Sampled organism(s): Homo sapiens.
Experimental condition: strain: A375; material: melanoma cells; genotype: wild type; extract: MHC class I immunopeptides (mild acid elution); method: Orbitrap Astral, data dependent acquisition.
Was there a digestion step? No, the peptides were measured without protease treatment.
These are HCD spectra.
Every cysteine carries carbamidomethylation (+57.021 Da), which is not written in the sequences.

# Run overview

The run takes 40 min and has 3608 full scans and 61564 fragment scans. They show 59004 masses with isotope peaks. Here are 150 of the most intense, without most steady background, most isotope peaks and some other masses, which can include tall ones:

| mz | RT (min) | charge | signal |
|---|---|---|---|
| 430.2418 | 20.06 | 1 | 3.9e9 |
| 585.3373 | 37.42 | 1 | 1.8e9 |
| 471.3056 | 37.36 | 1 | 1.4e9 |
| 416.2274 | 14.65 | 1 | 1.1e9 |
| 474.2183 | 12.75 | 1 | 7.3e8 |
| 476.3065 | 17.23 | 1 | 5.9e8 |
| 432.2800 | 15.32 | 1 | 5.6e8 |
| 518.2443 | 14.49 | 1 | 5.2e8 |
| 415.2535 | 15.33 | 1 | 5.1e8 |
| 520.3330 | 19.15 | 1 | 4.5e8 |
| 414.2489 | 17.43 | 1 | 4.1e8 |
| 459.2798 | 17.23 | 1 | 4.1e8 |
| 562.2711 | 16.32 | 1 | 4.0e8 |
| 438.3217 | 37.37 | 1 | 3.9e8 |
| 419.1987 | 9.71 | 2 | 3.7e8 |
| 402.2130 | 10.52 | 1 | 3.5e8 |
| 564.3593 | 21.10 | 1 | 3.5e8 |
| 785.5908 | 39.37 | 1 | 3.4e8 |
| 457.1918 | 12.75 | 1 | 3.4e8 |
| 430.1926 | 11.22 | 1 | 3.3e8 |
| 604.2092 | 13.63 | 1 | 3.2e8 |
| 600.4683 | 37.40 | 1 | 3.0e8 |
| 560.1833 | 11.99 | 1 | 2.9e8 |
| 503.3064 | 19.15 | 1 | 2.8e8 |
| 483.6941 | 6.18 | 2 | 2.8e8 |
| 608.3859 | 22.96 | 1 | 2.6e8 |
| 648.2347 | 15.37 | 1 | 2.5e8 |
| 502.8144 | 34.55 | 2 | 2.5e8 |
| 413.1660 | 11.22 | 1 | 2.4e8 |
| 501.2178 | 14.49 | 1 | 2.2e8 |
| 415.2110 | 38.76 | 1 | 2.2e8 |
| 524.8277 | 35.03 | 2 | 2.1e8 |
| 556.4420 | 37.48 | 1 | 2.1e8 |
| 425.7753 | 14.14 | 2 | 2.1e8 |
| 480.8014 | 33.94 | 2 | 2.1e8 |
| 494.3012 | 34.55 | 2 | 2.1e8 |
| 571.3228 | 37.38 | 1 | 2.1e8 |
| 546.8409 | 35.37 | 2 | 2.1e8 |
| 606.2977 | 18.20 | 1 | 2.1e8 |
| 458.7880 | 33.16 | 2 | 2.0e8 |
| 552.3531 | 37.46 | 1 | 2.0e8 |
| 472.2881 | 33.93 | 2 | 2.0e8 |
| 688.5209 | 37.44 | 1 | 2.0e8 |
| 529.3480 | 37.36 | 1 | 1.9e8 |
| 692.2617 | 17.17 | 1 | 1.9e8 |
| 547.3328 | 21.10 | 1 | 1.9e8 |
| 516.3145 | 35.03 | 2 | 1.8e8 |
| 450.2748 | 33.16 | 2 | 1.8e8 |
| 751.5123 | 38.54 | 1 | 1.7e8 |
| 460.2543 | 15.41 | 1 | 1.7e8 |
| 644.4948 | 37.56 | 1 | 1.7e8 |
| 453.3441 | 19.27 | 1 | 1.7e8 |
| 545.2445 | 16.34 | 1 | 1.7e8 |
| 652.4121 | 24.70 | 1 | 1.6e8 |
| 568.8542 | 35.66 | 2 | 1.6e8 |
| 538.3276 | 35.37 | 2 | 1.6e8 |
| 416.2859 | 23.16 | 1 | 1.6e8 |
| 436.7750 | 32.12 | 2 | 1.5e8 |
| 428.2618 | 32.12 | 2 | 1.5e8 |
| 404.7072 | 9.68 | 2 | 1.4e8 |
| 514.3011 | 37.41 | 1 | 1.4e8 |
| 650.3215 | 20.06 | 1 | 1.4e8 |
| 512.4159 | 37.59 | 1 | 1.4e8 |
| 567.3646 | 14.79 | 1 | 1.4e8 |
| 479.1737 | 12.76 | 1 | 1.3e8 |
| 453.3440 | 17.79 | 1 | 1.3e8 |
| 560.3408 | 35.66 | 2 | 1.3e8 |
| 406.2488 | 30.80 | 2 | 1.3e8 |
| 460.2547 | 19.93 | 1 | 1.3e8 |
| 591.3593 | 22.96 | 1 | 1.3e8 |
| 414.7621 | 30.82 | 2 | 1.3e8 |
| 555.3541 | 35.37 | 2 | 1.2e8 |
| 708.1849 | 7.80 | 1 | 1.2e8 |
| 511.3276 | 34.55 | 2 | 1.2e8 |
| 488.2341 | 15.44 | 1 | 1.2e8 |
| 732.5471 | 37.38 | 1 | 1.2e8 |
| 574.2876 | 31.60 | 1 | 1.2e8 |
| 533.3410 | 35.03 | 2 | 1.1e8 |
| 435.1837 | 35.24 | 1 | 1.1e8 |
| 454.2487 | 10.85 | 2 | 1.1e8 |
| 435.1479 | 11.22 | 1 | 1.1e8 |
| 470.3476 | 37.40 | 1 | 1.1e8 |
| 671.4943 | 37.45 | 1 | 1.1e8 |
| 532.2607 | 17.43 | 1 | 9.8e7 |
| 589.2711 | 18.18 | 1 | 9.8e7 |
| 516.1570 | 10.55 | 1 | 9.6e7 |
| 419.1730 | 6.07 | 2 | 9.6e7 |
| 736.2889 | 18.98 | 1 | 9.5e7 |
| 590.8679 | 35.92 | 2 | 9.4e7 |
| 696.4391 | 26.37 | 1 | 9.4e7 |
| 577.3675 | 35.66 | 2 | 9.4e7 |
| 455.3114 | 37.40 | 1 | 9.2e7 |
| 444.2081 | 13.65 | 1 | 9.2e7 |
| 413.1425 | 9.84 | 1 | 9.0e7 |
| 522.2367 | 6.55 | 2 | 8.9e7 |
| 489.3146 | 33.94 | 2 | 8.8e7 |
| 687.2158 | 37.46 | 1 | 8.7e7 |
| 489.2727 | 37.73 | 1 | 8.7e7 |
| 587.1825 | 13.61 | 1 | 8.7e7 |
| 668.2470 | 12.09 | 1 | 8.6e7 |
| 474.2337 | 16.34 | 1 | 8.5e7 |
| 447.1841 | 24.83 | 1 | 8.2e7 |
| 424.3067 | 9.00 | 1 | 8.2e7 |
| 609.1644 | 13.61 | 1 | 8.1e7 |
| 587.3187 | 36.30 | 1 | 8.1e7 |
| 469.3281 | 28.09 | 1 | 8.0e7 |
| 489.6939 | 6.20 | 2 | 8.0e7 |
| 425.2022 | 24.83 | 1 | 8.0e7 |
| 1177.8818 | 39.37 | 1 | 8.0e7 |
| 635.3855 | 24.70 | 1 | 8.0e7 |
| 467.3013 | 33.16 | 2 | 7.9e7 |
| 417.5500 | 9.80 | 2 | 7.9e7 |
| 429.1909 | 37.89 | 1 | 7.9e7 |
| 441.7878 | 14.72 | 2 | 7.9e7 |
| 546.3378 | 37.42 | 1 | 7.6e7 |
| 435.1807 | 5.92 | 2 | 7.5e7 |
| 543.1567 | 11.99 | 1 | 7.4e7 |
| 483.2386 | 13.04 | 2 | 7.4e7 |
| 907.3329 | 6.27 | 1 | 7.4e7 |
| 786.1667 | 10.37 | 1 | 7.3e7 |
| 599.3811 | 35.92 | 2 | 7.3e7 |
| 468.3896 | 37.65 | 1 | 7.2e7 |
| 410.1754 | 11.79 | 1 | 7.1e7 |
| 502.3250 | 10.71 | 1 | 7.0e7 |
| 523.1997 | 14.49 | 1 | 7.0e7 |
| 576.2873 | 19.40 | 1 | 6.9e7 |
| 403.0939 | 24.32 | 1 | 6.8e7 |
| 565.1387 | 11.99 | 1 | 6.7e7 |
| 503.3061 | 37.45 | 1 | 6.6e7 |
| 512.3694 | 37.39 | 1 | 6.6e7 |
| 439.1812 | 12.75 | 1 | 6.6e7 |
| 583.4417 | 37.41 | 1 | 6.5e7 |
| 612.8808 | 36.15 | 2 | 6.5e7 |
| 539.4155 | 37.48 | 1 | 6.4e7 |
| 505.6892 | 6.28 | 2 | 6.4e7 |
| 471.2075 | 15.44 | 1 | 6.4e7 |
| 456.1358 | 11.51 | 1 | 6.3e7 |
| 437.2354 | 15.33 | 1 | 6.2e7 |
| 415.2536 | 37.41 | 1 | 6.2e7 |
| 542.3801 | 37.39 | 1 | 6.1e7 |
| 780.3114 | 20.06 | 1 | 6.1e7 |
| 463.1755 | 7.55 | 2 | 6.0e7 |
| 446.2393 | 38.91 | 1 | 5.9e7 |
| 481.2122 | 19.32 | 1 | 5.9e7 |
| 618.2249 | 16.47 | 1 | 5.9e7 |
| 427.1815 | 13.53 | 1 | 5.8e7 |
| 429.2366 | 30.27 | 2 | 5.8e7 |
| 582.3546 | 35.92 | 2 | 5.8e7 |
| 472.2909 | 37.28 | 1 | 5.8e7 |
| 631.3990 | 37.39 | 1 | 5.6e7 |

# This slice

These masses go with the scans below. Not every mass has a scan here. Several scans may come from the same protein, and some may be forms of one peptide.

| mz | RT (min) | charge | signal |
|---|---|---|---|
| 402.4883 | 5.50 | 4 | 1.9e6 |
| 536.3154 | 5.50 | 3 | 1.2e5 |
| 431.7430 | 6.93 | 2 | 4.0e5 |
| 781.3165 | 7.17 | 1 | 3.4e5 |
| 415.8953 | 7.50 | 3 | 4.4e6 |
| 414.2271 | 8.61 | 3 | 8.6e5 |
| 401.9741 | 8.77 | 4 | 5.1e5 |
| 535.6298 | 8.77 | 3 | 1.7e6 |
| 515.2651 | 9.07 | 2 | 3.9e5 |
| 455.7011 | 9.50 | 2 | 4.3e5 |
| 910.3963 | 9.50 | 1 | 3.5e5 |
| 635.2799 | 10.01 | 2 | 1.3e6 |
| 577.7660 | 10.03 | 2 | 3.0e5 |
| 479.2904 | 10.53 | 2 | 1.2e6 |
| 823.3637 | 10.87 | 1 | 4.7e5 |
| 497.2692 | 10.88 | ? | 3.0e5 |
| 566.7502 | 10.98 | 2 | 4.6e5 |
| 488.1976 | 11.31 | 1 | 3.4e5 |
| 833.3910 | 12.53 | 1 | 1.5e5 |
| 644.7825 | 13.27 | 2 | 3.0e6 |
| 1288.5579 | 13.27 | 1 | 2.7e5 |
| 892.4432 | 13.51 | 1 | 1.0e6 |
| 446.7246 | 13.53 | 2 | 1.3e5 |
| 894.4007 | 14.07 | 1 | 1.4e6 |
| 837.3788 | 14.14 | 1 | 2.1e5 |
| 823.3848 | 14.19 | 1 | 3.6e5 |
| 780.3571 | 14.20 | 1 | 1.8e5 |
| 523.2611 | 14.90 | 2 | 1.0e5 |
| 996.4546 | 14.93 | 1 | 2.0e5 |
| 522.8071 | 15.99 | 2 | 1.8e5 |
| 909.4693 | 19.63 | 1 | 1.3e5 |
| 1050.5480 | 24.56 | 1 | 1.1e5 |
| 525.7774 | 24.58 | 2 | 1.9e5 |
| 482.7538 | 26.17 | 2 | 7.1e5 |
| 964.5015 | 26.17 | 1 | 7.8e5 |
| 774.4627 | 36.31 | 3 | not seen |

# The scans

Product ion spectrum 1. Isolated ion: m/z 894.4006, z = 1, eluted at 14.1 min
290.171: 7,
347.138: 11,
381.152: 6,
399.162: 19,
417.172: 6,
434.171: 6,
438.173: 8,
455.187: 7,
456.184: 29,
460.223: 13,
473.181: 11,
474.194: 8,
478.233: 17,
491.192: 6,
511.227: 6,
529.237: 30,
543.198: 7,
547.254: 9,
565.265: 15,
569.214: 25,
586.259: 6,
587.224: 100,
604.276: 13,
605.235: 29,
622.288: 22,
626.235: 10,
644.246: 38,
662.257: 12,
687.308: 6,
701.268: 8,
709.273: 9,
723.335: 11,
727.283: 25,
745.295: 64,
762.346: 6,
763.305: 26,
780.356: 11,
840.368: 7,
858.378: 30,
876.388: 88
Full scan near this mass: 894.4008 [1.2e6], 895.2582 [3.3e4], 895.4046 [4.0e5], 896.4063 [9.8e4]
Peptide call: GGGTGSGMGTL, 99%
Protein: Tubulin beta chain (TUBB, P07437) (or a close relative)
Peak identities: 290.17 -> y3 | 478.23 -> y5 | 565.27 -> y6 | 622.29 -> y7 | 723.34 -> y8 | 780.36 -> y9 | 417.17 -> b6 | 474.19 -> b7 | 605.24 -> b8 | 662.26 -> b9 | 763.31 -> b10 | 460.22 -> y5-H2O | 547.25 -> y6-H2O | 604.28 -> y7-H2O | 762.35 -> y9-H2O | 399.16 -> b6-H2O | 456.18 -> b7-H2O | 587.22 -> b8-H2O | 644.25 -> b9-H2O | 745.30 -> b10-H2O | 876.39 -> p-H2O | 347.14 -> internal-GMGT

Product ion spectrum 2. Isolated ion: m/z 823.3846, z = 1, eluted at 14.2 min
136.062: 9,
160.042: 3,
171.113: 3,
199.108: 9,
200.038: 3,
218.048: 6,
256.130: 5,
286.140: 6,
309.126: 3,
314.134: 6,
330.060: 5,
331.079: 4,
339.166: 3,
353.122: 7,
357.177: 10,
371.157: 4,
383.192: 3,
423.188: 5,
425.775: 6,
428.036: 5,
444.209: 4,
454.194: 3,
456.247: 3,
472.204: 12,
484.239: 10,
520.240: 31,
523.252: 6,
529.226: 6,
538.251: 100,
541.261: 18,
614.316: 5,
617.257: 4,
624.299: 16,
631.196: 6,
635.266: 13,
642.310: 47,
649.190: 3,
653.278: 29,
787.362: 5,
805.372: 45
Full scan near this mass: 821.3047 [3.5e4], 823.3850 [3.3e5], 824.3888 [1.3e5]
Peptide call: GIDPTGTY, 99%
Protein: Tubulin beta chain (TUBB, P07437) (or a close relative)
Peak identities: 538.25 -> y5 | 653.28 -> y6 | 171.11 -> b2 | 286.14 -> b3 | 383.19 -> b4 | 484.24 -> b5 | 541.26 -> b6 | 642.31 -> b7 | 423.19 -> y4-H2O | 520.24 -> y5-H2O | 635.27 -> y6-H2O | 523.25 -> b6-H2O | 624.30 -> b7-H2O | 456.25 -> a5 | 614.32 -> a7 | 805.37 -> p-H2O | 199.11 -> internal-PT | 256.13 -> internal-PTG | 314.13 -> internal-DPT | 357.18 -> internal-PTGT | 371.16 -> internal-DPTG

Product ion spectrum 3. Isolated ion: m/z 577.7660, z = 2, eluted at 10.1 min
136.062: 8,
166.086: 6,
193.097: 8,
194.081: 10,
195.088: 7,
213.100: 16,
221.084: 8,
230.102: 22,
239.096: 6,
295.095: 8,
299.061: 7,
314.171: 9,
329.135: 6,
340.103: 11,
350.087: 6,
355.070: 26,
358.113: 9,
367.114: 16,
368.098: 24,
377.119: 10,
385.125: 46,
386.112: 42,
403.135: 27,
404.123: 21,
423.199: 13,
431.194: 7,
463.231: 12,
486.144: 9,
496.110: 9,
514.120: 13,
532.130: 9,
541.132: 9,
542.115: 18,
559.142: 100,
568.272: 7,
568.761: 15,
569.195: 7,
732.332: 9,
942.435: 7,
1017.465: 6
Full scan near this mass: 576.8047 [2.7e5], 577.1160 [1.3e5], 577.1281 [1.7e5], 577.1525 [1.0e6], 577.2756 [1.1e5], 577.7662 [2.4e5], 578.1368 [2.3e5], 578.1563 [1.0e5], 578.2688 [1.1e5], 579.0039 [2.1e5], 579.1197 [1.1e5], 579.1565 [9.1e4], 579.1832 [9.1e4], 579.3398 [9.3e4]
Peptide call: HGIDPTGTYHG, 90%
Protein: Tubulin beta chain (TUBB, P07437) (or a close relative)
Peak identities: 213.10 -> y2 | 732.33 -> y7 | 1017.47 -> y10 | 195.09 -> b2 | 423.20 -> b4 | 942.44 -> b9 | 568.76 -> p-H2O++

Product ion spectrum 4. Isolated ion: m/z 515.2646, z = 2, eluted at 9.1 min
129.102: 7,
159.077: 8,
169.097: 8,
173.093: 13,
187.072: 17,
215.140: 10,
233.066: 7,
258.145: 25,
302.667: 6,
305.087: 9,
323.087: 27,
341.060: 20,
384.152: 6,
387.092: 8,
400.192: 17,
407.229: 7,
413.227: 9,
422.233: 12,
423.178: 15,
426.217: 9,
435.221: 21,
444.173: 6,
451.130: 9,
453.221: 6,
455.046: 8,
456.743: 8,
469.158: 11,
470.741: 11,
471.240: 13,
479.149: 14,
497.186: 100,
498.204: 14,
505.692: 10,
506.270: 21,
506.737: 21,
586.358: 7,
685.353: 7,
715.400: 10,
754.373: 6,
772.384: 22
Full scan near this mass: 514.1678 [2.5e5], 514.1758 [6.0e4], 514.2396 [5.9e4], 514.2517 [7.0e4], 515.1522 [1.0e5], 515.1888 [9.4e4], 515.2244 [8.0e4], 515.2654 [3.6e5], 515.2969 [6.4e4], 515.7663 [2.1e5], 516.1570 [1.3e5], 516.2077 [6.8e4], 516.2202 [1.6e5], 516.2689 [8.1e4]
Peptide call: ADQEKISPAA, 99%
Protein: Pyrroline-5-carboxylate reductase 2 (PYCR2, Q96C36)
Peak identities: 258.15 -> y3 | 586.36 -> y6 | 715.40 -> y7 | 422.23 -> y8++ | 187.07 -> b2 | 444.17 -> b4 | 685.35 -> b6 | 772.38 -> b7 | 435.22 -> b8++ | 470.74 -> b9++ | 413.23 -> y8-H2O++ | 754.37 -> b7-H2O | 426.22 -> b8-H2O++ | 159.08 -> a2 | 471.24 -> b9++ isotope

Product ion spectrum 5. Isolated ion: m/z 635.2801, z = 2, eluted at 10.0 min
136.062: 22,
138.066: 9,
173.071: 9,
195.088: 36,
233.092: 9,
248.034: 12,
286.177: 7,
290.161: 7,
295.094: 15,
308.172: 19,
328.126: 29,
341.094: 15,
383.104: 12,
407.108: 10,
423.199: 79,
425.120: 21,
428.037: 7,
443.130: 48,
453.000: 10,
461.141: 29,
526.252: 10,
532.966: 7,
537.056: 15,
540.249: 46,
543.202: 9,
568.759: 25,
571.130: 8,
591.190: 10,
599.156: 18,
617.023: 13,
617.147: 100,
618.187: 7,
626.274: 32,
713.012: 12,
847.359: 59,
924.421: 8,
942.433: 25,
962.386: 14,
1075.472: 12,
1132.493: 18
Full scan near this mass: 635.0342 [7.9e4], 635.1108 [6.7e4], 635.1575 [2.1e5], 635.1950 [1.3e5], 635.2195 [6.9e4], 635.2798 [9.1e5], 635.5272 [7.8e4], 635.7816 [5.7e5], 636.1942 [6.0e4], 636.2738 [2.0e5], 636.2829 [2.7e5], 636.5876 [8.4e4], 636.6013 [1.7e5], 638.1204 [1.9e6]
Relative to scan 3, this peptide measures about 115.03 Da heavier. Shared peaks include that scan's b2, b4 and b9. Shifted by that mass: scan 3's y2 to 328.13 (y3 here), y7 to 847.36 (y8 here), y10 to 1132.49 (y11 here).
Peptide call: HGIDPTGTYHGD, 99%
Protein: Tubulin beta chain (TUBB, P07437) (or a close relative)
Peak identities: 328.13 -> y3 | 847.36 -> y8 | 962.39 -> y9 | 1075.47 -> y10 | 1132.49 -> y11 | 195.09 -> b2 | 308.17 -> b3 | 423.20 -> b4 | 942.43 -> b9 | 540.25 -> b10++ | 568.76 -> b11++ | 290.16 -> b3-H2O | 924.42 -> b9-H2O | 626.27 -> p-H2O++

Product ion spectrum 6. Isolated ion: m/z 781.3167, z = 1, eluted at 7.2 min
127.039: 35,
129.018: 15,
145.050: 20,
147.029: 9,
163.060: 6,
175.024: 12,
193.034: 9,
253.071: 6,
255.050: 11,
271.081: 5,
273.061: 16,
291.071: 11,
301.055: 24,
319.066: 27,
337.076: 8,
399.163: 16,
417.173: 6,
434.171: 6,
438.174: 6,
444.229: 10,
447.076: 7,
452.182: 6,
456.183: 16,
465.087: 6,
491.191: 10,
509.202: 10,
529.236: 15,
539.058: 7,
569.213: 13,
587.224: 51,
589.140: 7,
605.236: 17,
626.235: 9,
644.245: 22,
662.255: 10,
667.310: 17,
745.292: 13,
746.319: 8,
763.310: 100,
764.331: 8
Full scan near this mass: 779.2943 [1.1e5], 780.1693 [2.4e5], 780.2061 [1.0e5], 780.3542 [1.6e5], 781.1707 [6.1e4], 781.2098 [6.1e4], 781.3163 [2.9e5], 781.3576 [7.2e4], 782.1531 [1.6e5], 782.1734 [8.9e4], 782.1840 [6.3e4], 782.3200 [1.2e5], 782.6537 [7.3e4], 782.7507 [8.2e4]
Compared with scan 1, the neutral mass is about 113.08 Da lighter. Shared peaks include scan 1's b6, b8 and b9. Shifted by that mass: that scan's y6 to 452.18 (y5 here), y7 to 509.20 (y6 here).
Peptide call: GGGTGSGMGT, 99%
Protein: Tubulin beta chain (TUBB, P07437) (or a close relative)
Peak identities: 452.18 -> y5 | 509.20 -> y6 | 417.17 -> b6 | 605.24 -> b8 | 662.26 -> b9 | 434.17 -> y5-H2O | 491.19 -> y6-H2O | 399.16 -> b6-H2O | 456.18 -> b7-H2O | 587.22 -> b8-H2O | 644.25 -> b9-H2O | 763.31 -> p-H2O

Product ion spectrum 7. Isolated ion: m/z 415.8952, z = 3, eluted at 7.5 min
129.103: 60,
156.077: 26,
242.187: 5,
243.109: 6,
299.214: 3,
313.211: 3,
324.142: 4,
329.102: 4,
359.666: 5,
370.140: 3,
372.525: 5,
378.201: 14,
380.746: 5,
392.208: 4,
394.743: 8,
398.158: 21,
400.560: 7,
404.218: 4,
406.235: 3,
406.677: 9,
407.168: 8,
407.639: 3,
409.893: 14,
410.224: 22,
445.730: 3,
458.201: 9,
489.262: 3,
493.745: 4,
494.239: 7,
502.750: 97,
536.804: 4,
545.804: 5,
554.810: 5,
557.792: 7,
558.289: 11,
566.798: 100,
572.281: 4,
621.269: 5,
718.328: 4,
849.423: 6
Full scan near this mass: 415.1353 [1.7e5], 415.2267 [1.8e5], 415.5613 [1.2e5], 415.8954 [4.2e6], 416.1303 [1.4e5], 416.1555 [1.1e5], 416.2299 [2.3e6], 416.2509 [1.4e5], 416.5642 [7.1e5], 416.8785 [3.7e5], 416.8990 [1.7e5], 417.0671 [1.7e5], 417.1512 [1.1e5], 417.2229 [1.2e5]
Peptide call: IKNRLYTNSH, 99%
Protein: Eukaryotic translation elongation factor 1 epsilon-1 (EEF1E1, O43324)
Peak identities: 156.08 -> y1 | 243.11 -> y2 | 458.20 -> y4 | 621.27 -> y5 | 445.73 -> y7++ | 502.75 -> y8++ | 566.80 -> y9++ | 378.20 -> y9+++ | 242.19 -> b2 | 313.21 -> b5++ | 394.74 -> b6++ | 545.80 -> b9++ | 493.75 -> y8-H2O++ | 494.24 -> y8-NH3++ | 557.79 -> y9-H2O++ | 558.29 -> y9-NH3++ | 536.80 -> b9-H2O++ | 409.89 -> p-H2O+++ | 410.22 -> p-NH3+++

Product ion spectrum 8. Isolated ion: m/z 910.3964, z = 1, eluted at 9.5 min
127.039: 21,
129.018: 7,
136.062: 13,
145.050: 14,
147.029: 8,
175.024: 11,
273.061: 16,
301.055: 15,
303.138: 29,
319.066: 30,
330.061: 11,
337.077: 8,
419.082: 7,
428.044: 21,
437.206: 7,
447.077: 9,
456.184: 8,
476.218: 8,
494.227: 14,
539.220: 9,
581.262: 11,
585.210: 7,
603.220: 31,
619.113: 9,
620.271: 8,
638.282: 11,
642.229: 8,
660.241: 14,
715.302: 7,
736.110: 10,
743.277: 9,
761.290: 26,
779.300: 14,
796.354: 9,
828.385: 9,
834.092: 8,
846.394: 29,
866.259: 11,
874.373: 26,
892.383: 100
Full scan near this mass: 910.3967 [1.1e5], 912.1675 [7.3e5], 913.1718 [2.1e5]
Against scan 1, the neutral mass is about 16.00 Da heavier. Shifted by that mass: scan 1's b10 to 779.30, y5 to 494.23, y6 to 581.26, y7 to 638.28, y9 to 796.35.
Peptide call: GGGTGSGM(ox)GTL, 99%
Protein: Tubulin beta chain (TUBB, P07437) (or a close relative)
Peak identities: 437.21 -> y4 | 494.23 -> y5 | 581.26 -> y6 | 638.28 -> y7 | 796.35 -> y9 | 779.30 -> b10 | 476.22 -> y5-H2O | 620.27 -> y7-H2O | 456.18 -> b7-H2O | 603.22 -> b8-H2O | 660.24 -> b9-H2O | 715.30 -> b10-CH4SO | 761.29 -> b10-H2O | 846.39 -> p-CH4SO | 892.38 -> p-H2O

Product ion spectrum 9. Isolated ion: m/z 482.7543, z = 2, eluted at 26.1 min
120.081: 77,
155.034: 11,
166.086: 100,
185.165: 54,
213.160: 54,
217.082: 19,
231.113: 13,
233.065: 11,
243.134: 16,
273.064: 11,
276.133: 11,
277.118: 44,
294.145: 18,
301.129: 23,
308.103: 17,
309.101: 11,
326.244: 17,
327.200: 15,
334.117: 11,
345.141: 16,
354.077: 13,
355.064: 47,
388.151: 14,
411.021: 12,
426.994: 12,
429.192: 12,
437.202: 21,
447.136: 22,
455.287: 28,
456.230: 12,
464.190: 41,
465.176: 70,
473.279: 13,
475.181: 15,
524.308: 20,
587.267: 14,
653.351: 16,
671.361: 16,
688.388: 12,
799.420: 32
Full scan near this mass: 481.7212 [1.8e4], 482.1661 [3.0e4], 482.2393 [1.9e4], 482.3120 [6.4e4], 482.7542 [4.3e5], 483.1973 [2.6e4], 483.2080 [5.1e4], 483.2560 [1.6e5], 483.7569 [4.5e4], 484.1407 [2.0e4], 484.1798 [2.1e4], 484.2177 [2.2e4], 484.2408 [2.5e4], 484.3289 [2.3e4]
Peptide call: VLLESEQF, 98%
Protein: Signal recognition particle 14 kDa protein (SRP14, P37108)
Peak identities: 166.09 -> y1 | 294.15 -> y2 | 213.16 -> b2 | 326.24 -> b3 | 455.29 -> b4 | 671.36 -> b6 | 799.42 -> b7 | 276.13 -> y2-H2O | 277.12 -> y2-NH3 | 524.31 -> b5-H2O | 653.35 -> b6-H2O | 185.17 -> a2 | 217.08 -> internal-ES | 243.13 -> internal-LE | 345.14 -> internal-SEQ | 120.08 -> imm F

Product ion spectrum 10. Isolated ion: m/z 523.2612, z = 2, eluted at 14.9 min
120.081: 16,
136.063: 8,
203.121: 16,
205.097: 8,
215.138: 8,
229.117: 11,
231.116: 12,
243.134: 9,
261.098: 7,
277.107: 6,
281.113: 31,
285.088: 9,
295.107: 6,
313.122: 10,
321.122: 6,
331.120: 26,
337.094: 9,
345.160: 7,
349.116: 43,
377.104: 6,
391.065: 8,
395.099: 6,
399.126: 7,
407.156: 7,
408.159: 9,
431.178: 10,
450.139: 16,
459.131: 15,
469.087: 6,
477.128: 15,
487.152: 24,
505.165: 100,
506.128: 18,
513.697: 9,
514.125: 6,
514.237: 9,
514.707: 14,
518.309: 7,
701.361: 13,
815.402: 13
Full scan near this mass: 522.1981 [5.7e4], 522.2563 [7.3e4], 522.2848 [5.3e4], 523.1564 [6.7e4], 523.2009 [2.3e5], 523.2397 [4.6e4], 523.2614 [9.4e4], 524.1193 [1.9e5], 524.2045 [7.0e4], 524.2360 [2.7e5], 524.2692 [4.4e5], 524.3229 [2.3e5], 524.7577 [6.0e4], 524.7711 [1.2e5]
Peptide call: VMNPKPSSW, 90%
Protein: WW domain-containing transcription regulator protein 1 (WWTR1, Q9GZV5)
Peak identities: 205.10 -> y1 | 701.36 -> y6 | 815.40 -> y7 | 231.12 -> b2 | 345.16 -> b3 | 203.12 -> a2

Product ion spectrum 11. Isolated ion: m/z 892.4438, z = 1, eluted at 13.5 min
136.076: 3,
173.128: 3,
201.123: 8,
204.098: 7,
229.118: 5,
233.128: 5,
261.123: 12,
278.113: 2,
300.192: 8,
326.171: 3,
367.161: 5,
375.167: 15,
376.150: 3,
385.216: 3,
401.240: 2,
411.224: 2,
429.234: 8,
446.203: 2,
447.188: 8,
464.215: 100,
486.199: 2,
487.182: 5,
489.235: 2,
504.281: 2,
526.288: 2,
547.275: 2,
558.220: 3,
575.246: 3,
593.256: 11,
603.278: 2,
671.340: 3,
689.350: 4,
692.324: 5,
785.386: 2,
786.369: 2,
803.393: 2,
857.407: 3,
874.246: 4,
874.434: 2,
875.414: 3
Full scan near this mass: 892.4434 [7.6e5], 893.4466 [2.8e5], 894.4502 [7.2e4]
Peptide call: TVVEPYNA, 99%
Protein: Tubulin beta chain (TUBB, P07437) (or a close relative)
Peak identities: 204.10 -> y2 | 367.16 -> y3 | 464.22 -> y4 | 593.26 -> y5 | 692.32 -> y6 | 201.12 -> b2 | 300.19 -> b3 | 429.23 -> b4 | 526.29 -> b5 | 689.35 -> b6 | 803.39 -> b7 | 446.20 -> y4-H2O | 447.19 -> y4-NH3 | 575.25 -> y5-H2O | 411.22 -> b4-H2O | 671.34 -> b6-H2O | 785.39 -> b7-H2O | 786.37 -> b7-NH3 | 173.13 -> a2 | 401.24 -> a4 | 874.43 -> p-H2O | 875.41 -> p-NH3 | 229.12 -> internal-VE | 233.13 -> internal-PY-CO | 261.12 -> internal-PY | 278.11 -> internal-YN | 326.17 -> internal-VEP | 375.17 -> internal-PYN | 489.24 -> internal-VEPY | 136.08 -> imm Y

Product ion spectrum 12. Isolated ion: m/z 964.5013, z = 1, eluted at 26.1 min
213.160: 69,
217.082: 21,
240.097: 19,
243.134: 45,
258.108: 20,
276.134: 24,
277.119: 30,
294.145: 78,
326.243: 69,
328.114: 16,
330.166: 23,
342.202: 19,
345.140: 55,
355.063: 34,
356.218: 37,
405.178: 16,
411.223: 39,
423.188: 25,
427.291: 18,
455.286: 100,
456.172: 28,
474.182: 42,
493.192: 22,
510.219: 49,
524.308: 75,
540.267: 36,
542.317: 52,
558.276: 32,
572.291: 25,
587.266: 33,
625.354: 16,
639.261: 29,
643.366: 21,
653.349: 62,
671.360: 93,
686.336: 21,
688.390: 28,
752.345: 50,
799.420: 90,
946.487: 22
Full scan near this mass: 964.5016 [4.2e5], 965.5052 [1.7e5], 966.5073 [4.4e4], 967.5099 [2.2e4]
Same neutral mass as scan 9, at another charge and at about the same time. Shared peaks include scan 9's b2, b3, b4, b6, b7 and y2.
Peptide call: VLLESEQF, 99%
Protein: Signal recognition particle 14 kDa protein (SRP14, P37108)
Peak identities: 294.15 -> y2 | 423.19 -> y3 | 510.22 -> y4 | 639.26 -> y5 | 752.35 -> y6 | 213.16 -> b2 | 326.24 -> b3 | 455.29 -> b4 | 542.32 -> b5 | 671.36 -> b6 | 799.42 -> b7 | 276.13 -> y2-H2O | 405.18 -> y3-H2O | 493.19 -> y4-NH3 | 524.31 -> b5-H2O | 653.35 -> b6-H2O | 427.29 -> a4 | 643.37 -> a6 | 946.49 -> p-H2O | 217.08 -> internal-ES | 240.10 -> internal-EQ-H2O | 243.13 -> internal-LE | 258.11 -> internal-EQ | 330.17 -> internal-LES | 345.14 -> internal-SEQ | 356.22 -> internal-LLE | 474.18 -> internal-ESEQ

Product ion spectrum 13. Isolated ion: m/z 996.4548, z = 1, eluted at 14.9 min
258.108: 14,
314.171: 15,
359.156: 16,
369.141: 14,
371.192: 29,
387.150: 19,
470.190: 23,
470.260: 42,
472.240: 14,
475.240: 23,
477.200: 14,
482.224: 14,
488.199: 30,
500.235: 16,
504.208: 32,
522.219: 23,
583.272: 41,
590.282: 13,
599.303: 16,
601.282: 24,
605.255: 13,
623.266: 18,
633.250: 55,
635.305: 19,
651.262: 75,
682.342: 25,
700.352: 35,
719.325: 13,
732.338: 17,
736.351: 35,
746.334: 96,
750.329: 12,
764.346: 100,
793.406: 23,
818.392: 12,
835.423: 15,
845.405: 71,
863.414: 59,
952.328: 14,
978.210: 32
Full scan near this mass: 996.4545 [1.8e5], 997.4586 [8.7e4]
Peptide call: YTEGAELVD, 99%
Protein: Tubulin beta chain (TUBB, P07437) (or a close relative)
Peak identities: 475.24 -> y4 | 732.34 -> y7 | 522.22 -> b5 | 651.26 -> b6 | 764.35 -> b7 | 863.41 -> b8 | 504.21 -> b5-H2O | 633.25 -> b6-H2O | 746.33 -> b7-H2O | 845.41 -> b8-H2O | 623.27 -> a6 | 736.35 -> a7 | 835.42 -> a8 | 258.11 -> internal-EGA | 314.17 -> internal-AEL | 359.16 -> internal-TEGA | 371.19 -> internal-GAEL | 387.15 -> internal-EGAE

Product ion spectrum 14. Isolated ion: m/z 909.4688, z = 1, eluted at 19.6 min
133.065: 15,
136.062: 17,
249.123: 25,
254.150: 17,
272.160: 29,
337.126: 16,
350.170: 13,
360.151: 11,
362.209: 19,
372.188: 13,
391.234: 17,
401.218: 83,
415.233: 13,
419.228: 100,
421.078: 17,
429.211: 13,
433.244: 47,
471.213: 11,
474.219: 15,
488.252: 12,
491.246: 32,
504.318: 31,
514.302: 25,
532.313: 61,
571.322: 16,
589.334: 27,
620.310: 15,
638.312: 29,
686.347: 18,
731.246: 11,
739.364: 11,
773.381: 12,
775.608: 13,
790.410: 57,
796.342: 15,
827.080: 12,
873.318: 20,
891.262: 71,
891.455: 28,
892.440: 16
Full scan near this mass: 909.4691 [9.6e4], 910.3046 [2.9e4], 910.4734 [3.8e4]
Peptide call: AVTFIGNST, 99%
Protein: Tubulin beta chain (TUBB, P07437)
Peak identities: 491.25 -> y5 | 638.31 -> y6 | 739.36 -> y7 | 272.16 -> b3 | 419.23 -> b4 | 532.31 -> b5 | 589.33 -> b6 | 790.41 -> b8 | 360.15 -> y4-H2O | 474.22 -> y5-NH3 | 401.22 -> b4-H2O | 514.30 -> b5-H2O | 571.32 -> b6-H2O | 686.35 -> b7-NH3 | 773.38 -> b8-NH3 | 391.23 -> a4 | 504.32 -> a5 | 891.46 -> p-H2O | 892.44 -> p-NH3 | 249.12 -> internal-TF | 362.21 -> internal-TFI | 372.19 -> internal-IGNS

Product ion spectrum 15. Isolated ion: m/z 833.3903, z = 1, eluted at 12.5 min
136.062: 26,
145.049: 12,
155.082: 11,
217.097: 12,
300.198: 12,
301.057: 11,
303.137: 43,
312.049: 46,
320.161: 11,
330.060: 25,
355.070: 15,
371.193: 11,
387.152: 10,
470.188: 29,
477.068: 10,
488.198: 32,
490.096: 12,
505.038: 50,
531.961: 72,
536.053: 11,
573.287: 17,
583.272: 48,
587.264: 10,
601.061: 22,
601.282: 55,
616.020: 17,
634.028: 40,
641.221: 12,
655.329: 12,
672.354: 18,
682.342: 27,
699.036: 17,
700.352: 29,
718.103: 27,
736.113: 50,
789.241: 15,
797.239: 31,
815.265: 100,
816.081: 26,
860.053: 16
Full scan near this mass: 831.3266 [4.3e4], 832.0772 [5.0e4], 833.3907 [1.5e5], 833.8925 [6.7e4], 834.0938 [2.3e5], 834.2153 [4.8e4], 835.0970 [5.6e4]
Compared with scan 13, this peptide measures about 163.06 Da lighter. Shifted by that mass: scan 13's b6 to 488.20 (b5 here), b7 to 601.28 (b6 here), b8 to 700.35 (b7 here).
Peptide call: TEGAELVD, 85%; else something else, 15%
Protein: Tubulin beta chain (TUBB, P07437) (or a close relative)
Peak identities: 488.20 -> b5 | 601.28 -> b6 | 700.35 -> b7 | 470.19 -> b5-H2O | 583.27 -> b6-H2O | 682.34 -> b7-H2O | 573.29 -> a6 | 672.35 -> a7 | 371.19 -> internal-GAEL | 387.15 -> internal-EGAE

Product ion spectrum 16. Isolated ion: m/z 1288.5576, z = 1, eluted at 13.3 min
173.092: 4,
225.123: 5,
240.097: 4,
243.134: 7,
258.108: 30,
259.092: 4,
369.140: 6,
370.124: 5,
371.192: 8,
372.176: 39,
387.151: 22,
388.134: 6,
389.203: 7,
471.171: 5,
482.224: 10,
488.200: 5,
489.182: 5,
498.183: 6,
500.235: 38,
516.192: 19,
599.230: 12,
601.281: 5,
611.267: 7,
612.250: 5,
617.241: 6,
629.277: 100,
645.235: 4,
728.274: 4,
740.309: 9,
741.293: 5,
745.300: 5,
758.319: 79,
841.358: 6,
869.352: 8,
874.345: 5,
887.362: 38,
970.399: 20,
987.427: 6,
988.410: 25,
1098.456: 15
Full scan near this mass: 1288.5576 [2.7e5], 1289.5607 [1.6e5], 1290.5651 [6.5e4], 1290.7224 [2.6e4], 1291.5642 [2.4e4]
Peptide call: (ac)-SLEQEEETQPG, 99%
Protein: Sideroflexin-4 (SFXN4, Q6P4A7)
Peak identities: 173.09 -> y2 | 243.13 -> b2 | 372.18 -> b3 | 500.24 -> b4 | 629.28 -> b5 | 758.32 -> b6 | 887.36 -> b7 | 988.41 -> b8 | 611.27 -> b5-H2O | 612.25 -> b5-NH3 | 740.31 -> b6-H2O | 741.29 -> b6-NH3 | 869.35 -> b7-H2O | 970.40 -> b8-H2O | 1098.46 -> b9-H2O | 601.28 -> a5 | 240.10 -> internal-EQ-H2O | 258.11 -> internal-EQ | 259.09 -> internal-EE | 369.14 -> internal-EQE-H2O | 370.12 -> internal-EEE-H2O | 371.19 -> internal-LEQ | 387.15 -> internal-EQE | 388.13 -> internal-EEE | 488.20 -> internal-EETQ | 489.18 -> internal-EEET | 516.19 -> internal-EQEE

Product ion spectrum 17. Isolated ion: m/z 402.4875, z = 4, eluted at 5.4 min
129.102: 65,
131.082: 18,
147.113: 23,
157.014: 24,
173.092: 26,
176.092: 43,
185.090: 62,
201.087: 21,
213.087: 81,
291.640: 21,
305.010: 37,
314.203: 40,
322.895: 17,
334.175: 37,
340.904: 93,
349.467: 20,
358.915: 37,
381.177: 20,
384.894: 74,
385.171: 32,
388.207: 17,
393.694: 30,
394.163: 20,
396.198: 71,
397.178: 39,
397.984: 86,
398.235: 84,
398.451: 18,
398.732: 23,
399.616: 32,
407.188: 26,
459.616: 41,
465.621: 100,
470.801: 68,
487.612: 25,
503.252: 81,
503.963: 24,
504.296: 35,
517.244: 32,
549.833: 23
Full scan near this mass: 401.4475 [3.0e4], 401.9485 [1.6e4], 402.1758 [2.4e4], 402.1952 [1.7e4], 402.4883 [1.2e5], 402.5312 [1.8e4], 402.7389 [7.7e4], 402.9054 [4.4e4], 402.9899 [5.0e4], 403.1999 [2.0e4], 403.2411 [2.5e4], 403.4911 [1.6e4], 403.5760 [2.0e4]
Peptide call: PDPAKSAPAPKKGSKK, 90%
Protein: Histone H2B type 1-H (H2BC9, Q93079) (or a close relative)
Peak identities: 147.11 -> y1 | 470.80 -> y9++ | 314.20 -> y9+++ | 549.83 -> y11++ | 465.62 -> y14+++ | 349.47 -> y14++++ | 503.96 -> y15+++ | 213.09 -> b2 | 381.18 -> b4 | 334.18 -> b7++ | 487.61 -> b15+++ | 129.10 -> y1-H2O | 185.09 -> a2 | 397.98 -> p-H2O++++ | 398.24 -> p-NH3++++ | 504.30 -> y15+++ isotope

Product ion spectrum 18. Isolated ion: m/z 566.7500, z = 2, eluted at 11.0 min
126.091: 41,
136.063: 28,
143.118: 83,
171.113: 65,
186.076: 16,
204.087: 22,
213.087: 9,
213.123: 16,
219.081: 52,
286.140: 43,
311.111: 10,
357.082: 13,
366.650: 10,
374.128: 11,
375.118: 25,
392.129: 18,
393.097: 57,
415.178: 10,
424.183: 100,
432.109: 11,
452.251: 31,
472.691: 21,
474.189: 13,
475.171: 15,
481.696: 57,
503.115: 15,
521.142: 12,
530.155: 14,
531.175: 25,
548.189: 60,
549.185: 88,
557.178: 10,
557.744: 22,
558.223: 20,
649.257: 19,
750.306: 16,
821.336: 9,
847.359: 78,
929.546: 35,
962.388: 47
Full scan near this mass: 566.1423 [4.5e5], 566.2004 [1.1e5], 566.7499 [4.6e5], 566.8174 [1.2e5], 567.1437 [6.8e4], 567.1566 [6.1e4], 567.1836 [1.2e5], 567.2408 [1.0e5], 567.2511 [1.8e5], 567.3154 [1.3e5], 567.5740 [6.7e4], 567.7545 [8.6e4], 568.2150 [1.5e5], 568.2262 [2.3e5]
Compared with scan 5, the neutral mass is about 137.06 Da lighter. The peaks in common include that scan's y8 and y9. Moved by the same mass: scan 5's b3 to 171.11 (b2 here), b4 to 286.14 (b3 here).
Peptide call: GIDPTGTYHGD, 90%
Protein: Tubulin beta chain (TUBB, P07437) (or a close relative)
Peak identities: 649.26 -> y6 | 750.31 -> y7 | 847.36 -> y8 | 424.18 -> y8++ | 962.39 -> y9 | 481.70 -> y9++ | 171.11 -> b2 | 286.14 -> b3 | 366.65 -> y7-H2O++ | 415.18 -> y8-H2O++ | 472.69 -> y9-H2O++ | 143.12 -> a2 | 557.74 -> p-H2O++ | 213.09 -> internal-DP

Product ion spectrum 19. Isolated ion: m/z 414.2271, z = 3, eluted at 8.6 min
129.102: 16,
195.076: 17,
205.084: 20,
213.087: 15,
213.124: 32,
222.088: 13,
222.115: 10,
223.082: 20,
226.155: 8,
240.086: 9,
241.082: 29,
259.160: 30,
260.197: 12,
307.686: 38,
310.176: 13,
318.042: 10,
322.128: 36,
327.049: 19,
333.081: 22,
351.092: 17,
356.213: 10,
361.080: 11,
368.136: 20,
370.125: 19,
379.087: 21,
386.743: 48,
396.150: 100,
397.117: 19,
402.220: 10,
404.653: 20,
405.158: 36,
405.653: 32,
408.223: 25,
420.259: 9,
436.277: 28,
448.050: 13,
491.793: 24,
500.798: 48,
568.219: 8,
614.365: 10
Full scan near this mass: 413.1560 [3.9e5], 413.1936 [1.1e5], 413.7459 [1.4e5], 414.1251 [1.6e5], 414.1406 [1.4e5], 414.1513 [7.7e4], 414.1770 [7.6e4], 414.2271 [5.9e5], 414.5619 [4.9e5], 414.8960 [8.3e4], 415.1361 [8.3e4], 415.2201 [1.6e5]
Peptide call: (pyro)-QEEVNINRKK, 90%
Protein: Septin-9 (SEPTIN9, Q9UHD8)
Peak identities: 386.74 -> y6++ | 436.28 -> y7++ | 500.80 -> y8++ | 241.08 -> b2 | 370.13 -> b3 | 129.10 -> y1-H2O | 491.79 -> y8-H2O++ | 213.09 -> a2 | 408.22 -> p-H2O+++

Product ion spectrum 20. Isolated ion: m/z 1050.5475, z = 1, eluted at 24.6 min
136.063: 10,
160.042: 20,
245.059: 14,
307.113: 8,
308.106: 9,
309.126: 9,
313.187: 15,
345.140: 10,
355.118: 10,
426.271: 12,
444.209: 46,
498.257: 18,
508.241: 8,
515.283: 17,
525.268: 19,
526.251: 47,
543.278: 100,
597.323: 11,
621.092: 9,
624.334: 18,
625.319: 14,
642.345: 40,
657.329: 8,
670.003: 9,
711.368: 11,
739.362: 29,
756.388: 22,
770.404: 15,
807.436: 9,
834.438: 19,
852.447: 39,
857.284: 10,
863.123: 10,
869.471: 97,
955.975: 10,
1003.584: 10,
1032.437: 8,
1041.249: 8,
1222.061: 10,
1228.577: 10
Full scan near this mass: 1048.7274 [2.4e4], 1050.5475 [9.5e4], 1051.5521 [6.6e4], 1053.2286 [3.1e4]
Peptide call: VTENVVNLY, 95%
Protein: Integrin beta-3 (ITGB3, P05106)
Peak identities: 444.21 -> b4 | 543.28 -> b5 | 642.35 -> b6 | 756.39 -> b7 | 869.47 -> b8 | 525.27 -> b5-H2O | 526.25 -> b5-NH3 | 624.33 -> b6-H2O | 625.32 -> b6-NH3 | 739.36 -> b7-NH3 | 852.45 -> b8-NH3 | 515.28 -> a5 | 313.19 -> internal-NVV | 345.14 -> internal-TEN | 426.27 -> internal-VVNL

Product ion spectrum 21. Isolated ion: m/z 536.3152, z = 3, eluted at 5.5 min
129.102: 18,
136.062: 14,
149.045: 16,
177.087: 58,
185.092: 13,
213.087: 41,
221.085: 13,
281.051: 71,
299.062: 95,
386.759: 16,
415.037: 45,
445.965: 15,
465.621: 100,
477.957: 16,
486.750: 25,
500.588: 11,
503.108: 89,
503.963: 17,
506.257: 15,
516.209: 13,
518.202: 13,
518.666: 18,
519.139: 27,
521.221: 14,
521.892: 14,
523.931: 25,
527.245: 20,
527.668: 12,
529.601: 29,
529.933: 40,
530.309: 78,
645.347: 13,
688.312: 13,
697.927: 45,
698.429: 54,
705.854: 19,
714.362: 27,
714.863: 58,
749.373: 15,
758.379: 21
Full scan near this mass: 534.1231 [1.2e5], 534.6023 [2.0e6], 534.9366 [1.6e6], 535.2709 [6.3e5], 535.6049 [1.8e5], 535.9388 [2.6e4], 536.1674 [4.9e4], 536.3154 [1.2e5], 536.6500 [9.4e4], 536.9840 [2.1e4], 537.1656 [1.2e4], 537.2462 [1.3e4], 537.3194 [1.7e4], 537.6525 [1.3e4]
The same neutral mass as scan 17, in a different charge state and at about the same time. Shared peaks include that scan's b2, y14+++ and y15+++.
Peptide call: PDPAKSAPAPKKGSKK, 60%; else something else, 40%
Protein: Histone H2B type 1-H (H2BC9, Q93079) (or a close relative), if the peptide is right
Peak identities: 386.76 -> y7++ | 697.93 -> y14++ | 465.62 -> y14+++ | 503.96 -> y15+++ | 213.09 -> b2 | 129.10 -> y1-H2O | 185.09 -> a2 | 530.31 -> p-H2O+++ | 698.43 -> y14++ isotope

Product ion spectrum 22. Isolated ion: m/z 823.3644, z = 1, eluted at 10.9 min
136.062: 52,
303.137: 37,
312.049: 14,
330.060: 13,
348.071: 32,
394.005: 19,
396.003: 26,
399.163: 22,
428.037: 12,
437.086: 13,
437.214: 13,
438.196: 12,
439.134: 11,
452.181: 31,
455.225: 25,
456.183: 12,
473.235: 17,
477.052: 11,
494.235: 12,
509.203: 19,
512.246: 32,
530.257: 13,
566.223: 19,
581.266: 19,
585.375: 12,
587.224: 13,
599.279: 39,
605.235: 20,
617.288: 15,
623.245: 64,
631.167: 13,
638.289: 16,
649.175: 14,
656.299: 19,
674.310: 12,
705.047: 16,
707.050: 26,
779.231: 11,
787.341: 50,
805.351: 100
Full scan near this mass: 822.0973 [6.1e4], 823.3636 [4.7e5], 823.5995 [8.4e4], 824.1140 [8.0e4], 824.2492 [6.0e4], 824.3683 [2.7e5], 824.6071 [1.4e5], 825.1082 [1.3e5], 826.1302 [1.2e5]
Peptide call: SLGGGTGSGM, 99%
Protein: Tubulin beta chain (TUBB, P07437) (or a close relative)
Peak identities: 452.18 -> y5 | 509.20 -> y6 | 566.22 -> y7 | 623.25 -> y8 | 473.24 -> b6 | 530.26 -> b7 | 617.29 -> b8 | 674.31 -> b9 | 605.24 -> y8-H2O | 455.23 -> b6-H2O | 512.25 -> b7-H2O | 599.28 -> b8-H2O | 656.30 -> b9-H2O | 805.35 -> p-H2O

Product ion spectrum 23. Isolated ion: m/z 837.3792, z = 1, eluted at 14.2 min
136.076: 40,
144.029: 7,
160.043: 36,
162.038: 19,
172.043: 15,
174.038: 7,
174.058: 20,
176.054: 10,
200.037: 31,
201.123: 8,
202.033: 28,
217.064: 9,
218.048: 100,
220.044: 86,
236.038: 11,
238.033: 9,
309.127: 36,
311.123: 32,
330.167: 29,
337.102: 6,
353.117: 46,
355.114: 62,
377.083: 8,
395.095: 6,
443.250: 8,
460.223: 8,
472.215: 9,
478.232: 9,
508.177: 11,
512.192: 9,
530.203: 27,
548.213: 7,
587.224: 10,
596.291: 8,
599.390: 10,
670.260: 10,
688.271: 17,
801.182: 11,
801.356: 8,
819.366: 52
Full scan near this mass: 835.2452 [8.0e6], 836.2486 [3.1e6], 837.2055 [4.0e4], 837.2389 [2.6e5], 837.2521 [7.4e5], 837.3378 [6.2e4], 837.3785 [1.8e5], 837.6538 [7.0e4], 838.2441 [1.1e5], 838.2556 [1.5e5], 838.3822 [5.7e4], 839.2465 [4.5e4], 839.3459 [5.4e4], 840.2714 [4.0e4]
Peptide call: GGTGSGMGTL, 60%; else something else, 40%
Protein: Tubulin beta chain (TUBB, P07437) (or a close relative), if the peptide is right
Peak identities: 478.23 -> y5 | 548.21 -> b7 | 460.22 -> y5-H2O | 530.20 -> b7-H2O | 587.22 -> b8-H2O | 688.27 -> b9-H2O | 819.37 -> p-H2O

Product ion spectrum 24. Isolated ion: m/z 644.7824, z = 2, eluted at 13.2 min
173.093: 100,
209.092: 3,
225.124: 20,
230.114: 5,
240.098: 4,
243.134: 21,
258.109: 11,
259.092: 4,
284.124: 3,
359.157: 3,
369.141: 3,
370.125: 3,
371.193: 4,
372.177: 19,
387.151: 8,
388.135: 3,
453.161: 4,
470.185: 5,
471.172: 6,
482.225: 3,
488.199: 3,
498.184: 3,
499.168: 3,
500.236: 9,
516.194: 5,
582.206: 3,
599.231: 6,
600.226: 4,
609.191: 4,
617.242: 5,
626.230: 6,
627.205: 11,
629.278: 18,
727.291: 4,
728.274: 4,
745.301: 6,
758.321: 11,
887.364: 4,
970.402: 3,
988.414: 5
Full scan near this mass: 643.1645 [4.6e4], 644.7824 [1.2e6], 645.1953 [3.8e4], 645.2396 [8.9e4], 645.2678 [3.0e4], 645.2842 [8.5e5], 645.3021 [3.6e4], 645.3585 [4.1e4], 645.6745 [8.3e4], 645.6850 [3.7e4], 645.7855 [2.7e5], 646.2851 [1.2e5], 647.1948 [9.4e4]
The same neutral mass as scan 16, at another charge and at about the same time. Shared peaks include scan 16's b2, b3, b4, b5, b6, b7, b8 and y2.
Peptide call: (ac)-SLEQEEETQPG, 99%
Protein: Sideroflexin-4 (SFXN4, Q6P4A7)
Peak identities: 173.09 -> y2 | 243.13 -> b2 | 372.18 -> b3 | 500.24 -> b4 | 629.28 -> b5 | 758.32 -> b6 | 887.36 -> b7 | 988.41 -> b8 | 284.12 -> y3-NH3 | 225.12 -> b2-H2O | 482.23 -> b4-H2O | 970.40 -> b8-H2O | 230.11 -> internal-TQ | 240.10 -> internal-EQ-H2O | 258.11 -> internal-EQ | 259.09 -> internal-EE | 359.16 -> internal-ETQ | 369.14 -> internal-EQE-H2O | 370.13 -> internal-EEE-H2O | 371.19 -> internal-LEQ | 387.15 -> internal-EQE | 388.14 -> internal-EEE | 488.20 -> internal-EETQ | 516.19 -> internal-EQEE

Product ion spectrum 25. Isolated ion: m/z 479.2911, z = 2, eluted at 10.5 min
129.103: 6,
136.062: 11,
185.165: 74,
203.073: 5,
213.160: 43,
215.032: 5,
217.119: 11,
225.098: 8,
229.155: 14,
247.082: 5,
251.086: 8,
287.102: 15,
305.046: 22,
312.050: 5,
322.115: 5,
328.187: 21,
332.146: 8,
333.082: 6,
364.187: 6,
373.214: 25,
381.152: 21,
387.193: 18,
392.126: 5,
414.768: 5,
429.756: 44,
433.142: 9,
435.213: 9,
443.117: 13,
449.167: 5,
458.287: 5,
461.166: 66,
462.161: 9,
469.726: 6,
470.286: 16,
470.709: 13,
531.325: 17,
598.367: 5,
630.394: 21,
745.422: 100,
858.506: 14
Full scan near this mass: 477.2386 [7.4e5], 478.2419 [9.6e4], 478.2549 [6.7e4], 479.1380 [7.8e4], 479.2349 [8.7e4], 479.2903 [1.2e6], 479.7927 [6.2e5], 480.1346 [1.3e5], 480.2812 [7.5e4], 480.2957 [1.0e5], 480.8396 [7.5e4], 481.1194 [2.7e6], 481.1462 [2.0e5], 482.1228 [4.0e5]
Peptide call: VLDVVRKE, 99%
Protein: Tubulin beta chain (TUBB, P07437) (or a close relative)
Peak identities: 531.33 -> y4 | 630.39 -> y5 | 745.42 -> y6 | 373.21 -> y6++ | 858.51 -> y7 | 429.76 -> y7++ | 213.16 -> b2 | 328.19 -> b3 | 185.17 -> a2 | 470.29 -> p-H2O++

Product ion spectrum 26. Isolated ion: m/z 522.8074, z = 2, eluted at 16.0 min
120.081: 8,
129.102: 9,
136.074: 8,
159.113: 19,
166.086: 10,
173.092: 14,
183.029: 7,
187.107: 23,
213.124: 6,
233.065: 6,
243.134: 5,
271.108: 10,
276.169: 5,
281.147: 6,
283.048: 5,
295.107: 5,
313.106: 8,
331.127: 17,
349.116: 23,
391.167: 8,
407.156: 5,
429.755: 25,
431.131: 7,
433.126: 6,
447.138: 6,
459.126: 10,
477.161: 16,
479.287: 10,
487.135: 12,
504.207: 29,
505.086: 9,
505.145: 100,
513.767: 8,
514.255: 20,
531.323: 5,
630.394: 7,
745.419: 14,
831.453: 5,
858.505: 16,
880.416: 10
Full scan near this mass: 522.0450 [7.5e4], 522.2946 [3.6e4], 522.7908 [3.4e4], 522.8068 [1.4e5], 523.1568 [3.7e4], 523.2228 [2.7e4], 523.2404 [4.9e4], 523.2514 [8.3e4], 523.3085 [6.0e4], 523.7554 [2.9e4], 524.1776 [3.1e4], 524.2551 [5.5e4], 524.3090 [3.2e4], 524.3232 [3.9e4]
Against scan 25, the neutral mass is about 87.03 Da heavier. Shared peaks include scan 25's y4, y5, y6, y7 and y7++.
Peptide call: SVLDVVRKE, 99%
Protein: Tubulin beta chain (TUBB, P07437) (or a close relative)
Peak identities: 531.32 -> y4 | 630.39 -> y5 | 745.42 -> y6 | 858.51 -> y7 | 429.76 -> y7++ | 479.29 -> y8++ | 187.11 -> b2 | 159.11 -> a2

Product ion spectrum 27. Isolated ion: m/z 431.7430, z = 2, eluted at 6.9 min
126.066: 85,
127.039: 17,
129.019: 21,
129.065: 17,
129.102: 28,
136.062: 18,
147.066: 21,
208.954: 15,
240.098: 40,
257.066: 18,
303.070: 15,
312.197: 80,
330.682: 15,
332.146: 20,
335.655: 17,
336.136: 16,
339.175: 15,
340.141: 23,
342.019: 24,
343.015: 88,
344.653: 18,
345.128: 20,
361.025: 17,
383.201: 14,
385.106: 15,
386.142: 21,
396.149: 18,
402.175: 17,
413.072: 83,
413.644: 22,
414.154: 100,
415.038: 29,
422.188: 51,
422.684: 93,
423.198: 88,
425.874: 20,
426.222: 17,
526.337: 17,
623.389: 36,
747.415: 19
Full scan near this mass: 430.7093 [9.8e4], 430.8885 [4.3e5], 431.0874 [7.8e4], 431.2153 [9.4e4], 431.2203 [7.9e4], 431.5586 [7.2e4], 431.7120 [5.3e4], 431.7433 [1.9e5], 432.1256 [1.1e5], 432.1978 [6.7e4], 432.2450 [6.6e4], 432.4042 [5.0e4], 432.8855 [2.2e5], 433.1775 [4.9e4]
Peptide call: (pyro)-QQPPGKKP, 65%; else something else, 35%
Protein: Kinesin-like protein KIF20A (KIF20A, O95235), if the peptide is right
Peak identities: 526.34 -> y5 | 623.39 -> y6 | 312.20 -> y6++ | 240.10 -> b2 | 747.42 -> b7

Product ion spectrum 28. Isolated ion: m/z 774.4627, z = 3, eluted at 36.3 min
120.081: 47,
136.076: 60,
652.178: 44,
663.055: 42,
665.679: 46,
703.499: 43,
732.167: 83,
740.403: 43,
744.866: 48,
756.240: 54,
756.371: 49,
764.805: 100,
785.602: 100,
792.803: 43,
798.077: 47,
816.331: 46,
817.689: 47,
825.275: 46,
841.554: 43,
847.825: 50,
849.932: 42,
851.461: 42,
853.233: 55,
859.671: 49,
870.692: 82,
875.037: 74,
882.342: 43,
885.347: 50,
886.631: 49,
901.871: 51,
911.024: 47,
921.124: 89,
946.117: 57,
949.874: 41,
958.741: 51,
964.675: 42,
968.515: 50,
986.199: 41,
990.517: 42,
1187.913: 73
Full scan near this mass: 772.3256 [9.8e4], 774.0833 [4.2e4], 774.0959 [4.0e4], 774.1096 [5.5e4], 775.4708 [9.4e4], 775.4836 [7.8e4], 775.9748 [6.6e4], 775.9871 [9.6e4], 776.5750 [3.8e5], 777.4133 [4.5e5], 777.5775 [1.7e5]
Peptide call: none found

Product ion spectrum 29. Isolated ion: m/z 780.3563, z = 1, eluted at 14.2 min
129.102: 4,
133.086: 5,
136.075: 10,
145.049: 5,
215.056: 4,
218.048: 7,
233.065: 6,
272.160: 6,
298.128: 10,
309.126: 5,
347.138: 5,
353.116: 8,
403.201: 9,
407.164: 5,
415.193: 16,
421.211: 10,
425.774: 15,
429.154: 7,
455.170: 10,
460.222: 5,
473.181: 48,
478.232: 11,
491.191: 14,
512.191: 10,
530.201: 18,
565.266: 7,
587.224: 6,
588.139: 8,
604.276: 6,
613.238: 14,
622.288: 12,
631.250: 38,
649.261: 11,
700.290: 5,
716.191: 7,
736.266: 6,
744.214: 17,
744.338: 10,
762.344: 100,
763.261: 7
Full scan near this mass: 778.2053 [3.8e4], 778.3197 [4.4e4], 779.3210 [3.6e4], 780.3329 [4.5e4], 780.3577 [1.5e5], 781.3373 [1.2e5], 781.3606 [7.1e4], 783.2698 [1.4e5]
Relative to scan 1, this peptide measures about 114.04 Da lighter. The peaks in common include scan 1's y5, y6 and y7. Moved by the same mass: that scan's b8 to 491.19 (b6 here), b10 to 649.26 (b8 here).
Peptide call: GTGSGMGTL, 99%
Protein: Tubulin beta chain (TUBB, P07437) (or a close relative)
Peak identities: 421.21 -> y4 | 478.23 -> y5 | 565.27 -> y6 | 622.29 -> y7 | 491.19 -> b6 | 649.26 -> b8 | 272.16 -> y3-H2O | 403.20 -> y4-H2O | 460.22 -> y5-H2O | 604.28 -> y7-H2O | 473.18 -> b6-H2O | 530.20 -> b7-H2O | 631.25 -> b8-H2O | 762.34 -> p-H2O | 347.14 -> internal-GMGT

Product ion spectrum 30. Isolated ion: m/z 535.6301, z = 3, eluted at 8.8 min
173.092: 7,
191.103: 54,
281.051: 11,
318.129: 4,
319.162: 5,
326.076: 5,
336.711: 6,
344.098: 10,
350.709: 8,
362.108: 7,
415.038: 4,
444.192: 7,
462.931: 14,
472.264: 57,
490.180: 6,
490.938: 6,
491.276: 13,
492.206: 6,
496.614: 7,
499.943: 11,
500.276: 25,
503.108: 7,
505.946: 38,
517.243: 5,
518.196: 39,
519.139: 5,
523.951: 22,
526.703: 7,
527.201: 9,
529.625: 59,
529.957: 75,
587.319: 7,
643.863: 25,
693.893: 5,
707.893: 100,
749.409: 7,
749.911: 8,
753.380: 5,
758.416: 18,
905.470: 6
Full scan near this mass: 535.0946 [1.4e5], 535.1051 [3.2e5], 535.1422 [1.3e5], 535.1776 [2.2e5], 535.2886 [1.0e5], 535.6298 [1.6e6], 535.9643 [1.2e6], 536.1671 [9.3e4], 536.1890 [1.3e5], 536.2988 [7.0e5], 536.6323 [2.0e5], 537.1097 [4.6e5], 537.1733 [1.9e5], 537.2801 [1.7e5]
Peptide call: NKRSTITSREIQTA, 90%
Protein: Histone H2B type 1-H (H2BC9, Q93079) (or a close relative)
Peak identities: 191.10 -> y2 | 319.16 -> y3 | 905.47 -> y8 | 350.71 -> b6++ | 643.86 -> b11++ | 707.89 -> b12++ | 758.42 -> b13++ | 173.09 -> y2-H2O | 749.41 -> b13-H2O++ | 529.63 -> p-H2O+++ | 529.96 -> p-NH3+++ | 749.91 -> b13-H2O++ isotope

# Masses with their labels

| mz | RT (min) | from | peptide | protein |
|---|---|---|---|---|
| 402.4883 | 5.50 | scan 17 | PDPAKSAPAPKKGSKK | H2BC9 (or a close relative) |
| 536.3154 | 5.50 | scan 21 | PDPAKSAPAPKKGSKK (uncertain) | H2BC9 (or a close relative), if the peptide is right |
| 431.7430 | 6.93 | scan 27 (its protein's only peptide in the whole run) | (pyro)-QQPPGKKP (uncertain) | KIF20A, if the peptide is right (rests on one peptide) |
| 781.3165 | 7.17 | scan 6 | GGGTGSGMGT | TUBB (or a close relative) |
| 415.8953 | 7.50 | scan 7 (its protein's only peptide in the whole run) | IKNRLYTNSH | EEF1E1 (rests on one peptide) |
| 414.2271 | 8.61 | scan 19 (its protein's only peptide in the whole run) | (pyro)-QEEVNINRKK | SEPTIN9 (rests on one peptide) |
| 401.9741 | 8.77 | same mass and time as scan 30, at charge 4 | NKRSTITSREIQTA | H2BC9 (or a close relative) |
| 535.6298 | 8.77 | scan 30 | NKRSTITSREIQTA | H2BC9 (or a close relative) |
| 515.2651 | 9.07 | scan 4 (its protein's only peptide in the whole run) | ADQEKISPAA | PYCR2 (rests on one peptide) |
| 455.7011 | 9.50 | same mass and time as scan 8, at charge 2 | GGGTGSGM(ox)GTL | TUBB (or a close relative) |
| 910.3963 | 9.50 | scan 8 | GGGTGSGM(ox)GTL | TUBB (or a close relative) |
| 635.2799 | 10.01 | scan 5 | HGIDPTGTYHGD | TUBB (or a close relative) |
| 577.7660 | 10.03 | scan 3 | HGIDPTGTYHG | TUBB (or a close relative) |
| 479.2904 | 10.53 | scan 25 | VLDVVRKE | TUBB (or a close relative) |
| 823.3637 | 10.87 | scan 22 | SLGGGTGSGM | TUBB (or a close relative) |
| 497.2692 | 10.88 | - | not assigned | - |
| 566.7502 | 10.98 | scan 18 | GIDPTGTYHGD | TUBB (or a close relative) |
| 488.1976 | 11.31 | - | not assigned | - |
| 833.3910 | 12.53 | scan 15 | TEGAELVD | TUBB (or a close relative) |
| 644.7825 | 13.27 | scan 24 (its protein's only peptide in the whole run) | (ac)-SLEQEEETQPG | SFXN4 (rests on one peptide) |
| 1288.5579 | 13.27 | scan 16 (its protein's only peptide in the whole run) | (ac)-SLEQEEETQPG | SFXN4 (rests on one peptide) |
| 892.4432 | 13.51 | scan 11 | TVVEPYNA | TUBB (or a close relative) |
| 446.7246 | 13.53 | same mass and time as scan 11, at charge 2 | TVVEPYNA | TUBB (or a close relative) |
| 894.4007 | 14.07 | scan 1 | GGGTGSGMGTL | TUBB (or a close relative) |
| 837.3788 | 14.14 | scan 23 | GGTGSGMGTL (uncertain) | TUBB (or a close relative), if the peptide is right |
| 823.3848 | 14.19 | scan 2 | GIDPTGTY | TUBB (or a close relative) |
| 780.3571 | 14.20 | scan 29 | GTGSGMGTL | TUBB (or a close relative) |
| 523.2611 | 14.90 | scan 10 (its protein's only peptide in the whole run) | VMNPKPSSW | WWTR1 (rests on one peptide) |
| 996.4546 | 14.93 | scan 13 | YTEGAELVD | TUBB (or a close relative) |
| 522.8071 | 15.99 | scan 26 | SVLDVVRKE | TUBB (or a close relative) |
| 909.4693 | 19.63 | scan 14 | AVTFIGNST | TUBB |
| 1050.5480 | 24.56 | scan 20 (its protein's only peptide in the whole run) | VTENVVNLY | ITGB3 (rests on one peptide) |
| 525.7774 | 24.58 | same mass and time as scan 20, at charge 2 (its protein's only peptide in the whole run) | VTENVVNLY | ITGB3 (rests on one peptide) |
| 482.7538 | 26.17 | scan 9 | VLLESEQF | SRP14 |
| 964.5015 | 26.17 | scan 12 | VLLESEQF | SRP14 |
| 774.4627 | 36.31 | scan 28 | not assigned | - |

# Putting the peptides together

- Scans 1, 2, 3, 5, 6, 8, 11, 13, 14, 15, 18, 22, 25, 26 and 29: 14 peptides of Tubulin beta chain (TUBB, P07437). These scans cover residues 28-39, 106-123, 138-150, 178-185 and 364-372 of its 444 residues. 13 of the peptides could also come from a close relative. Scan 23 may belong here too.
- Scans 17 and 30: 2 peptides of Histone H2B type 1-H (H2BC9, Q93079). These scans cover residues 2-17 and 85-98 of its 126 residues. Each could also come from a close relative. Scan 21 may belong here too.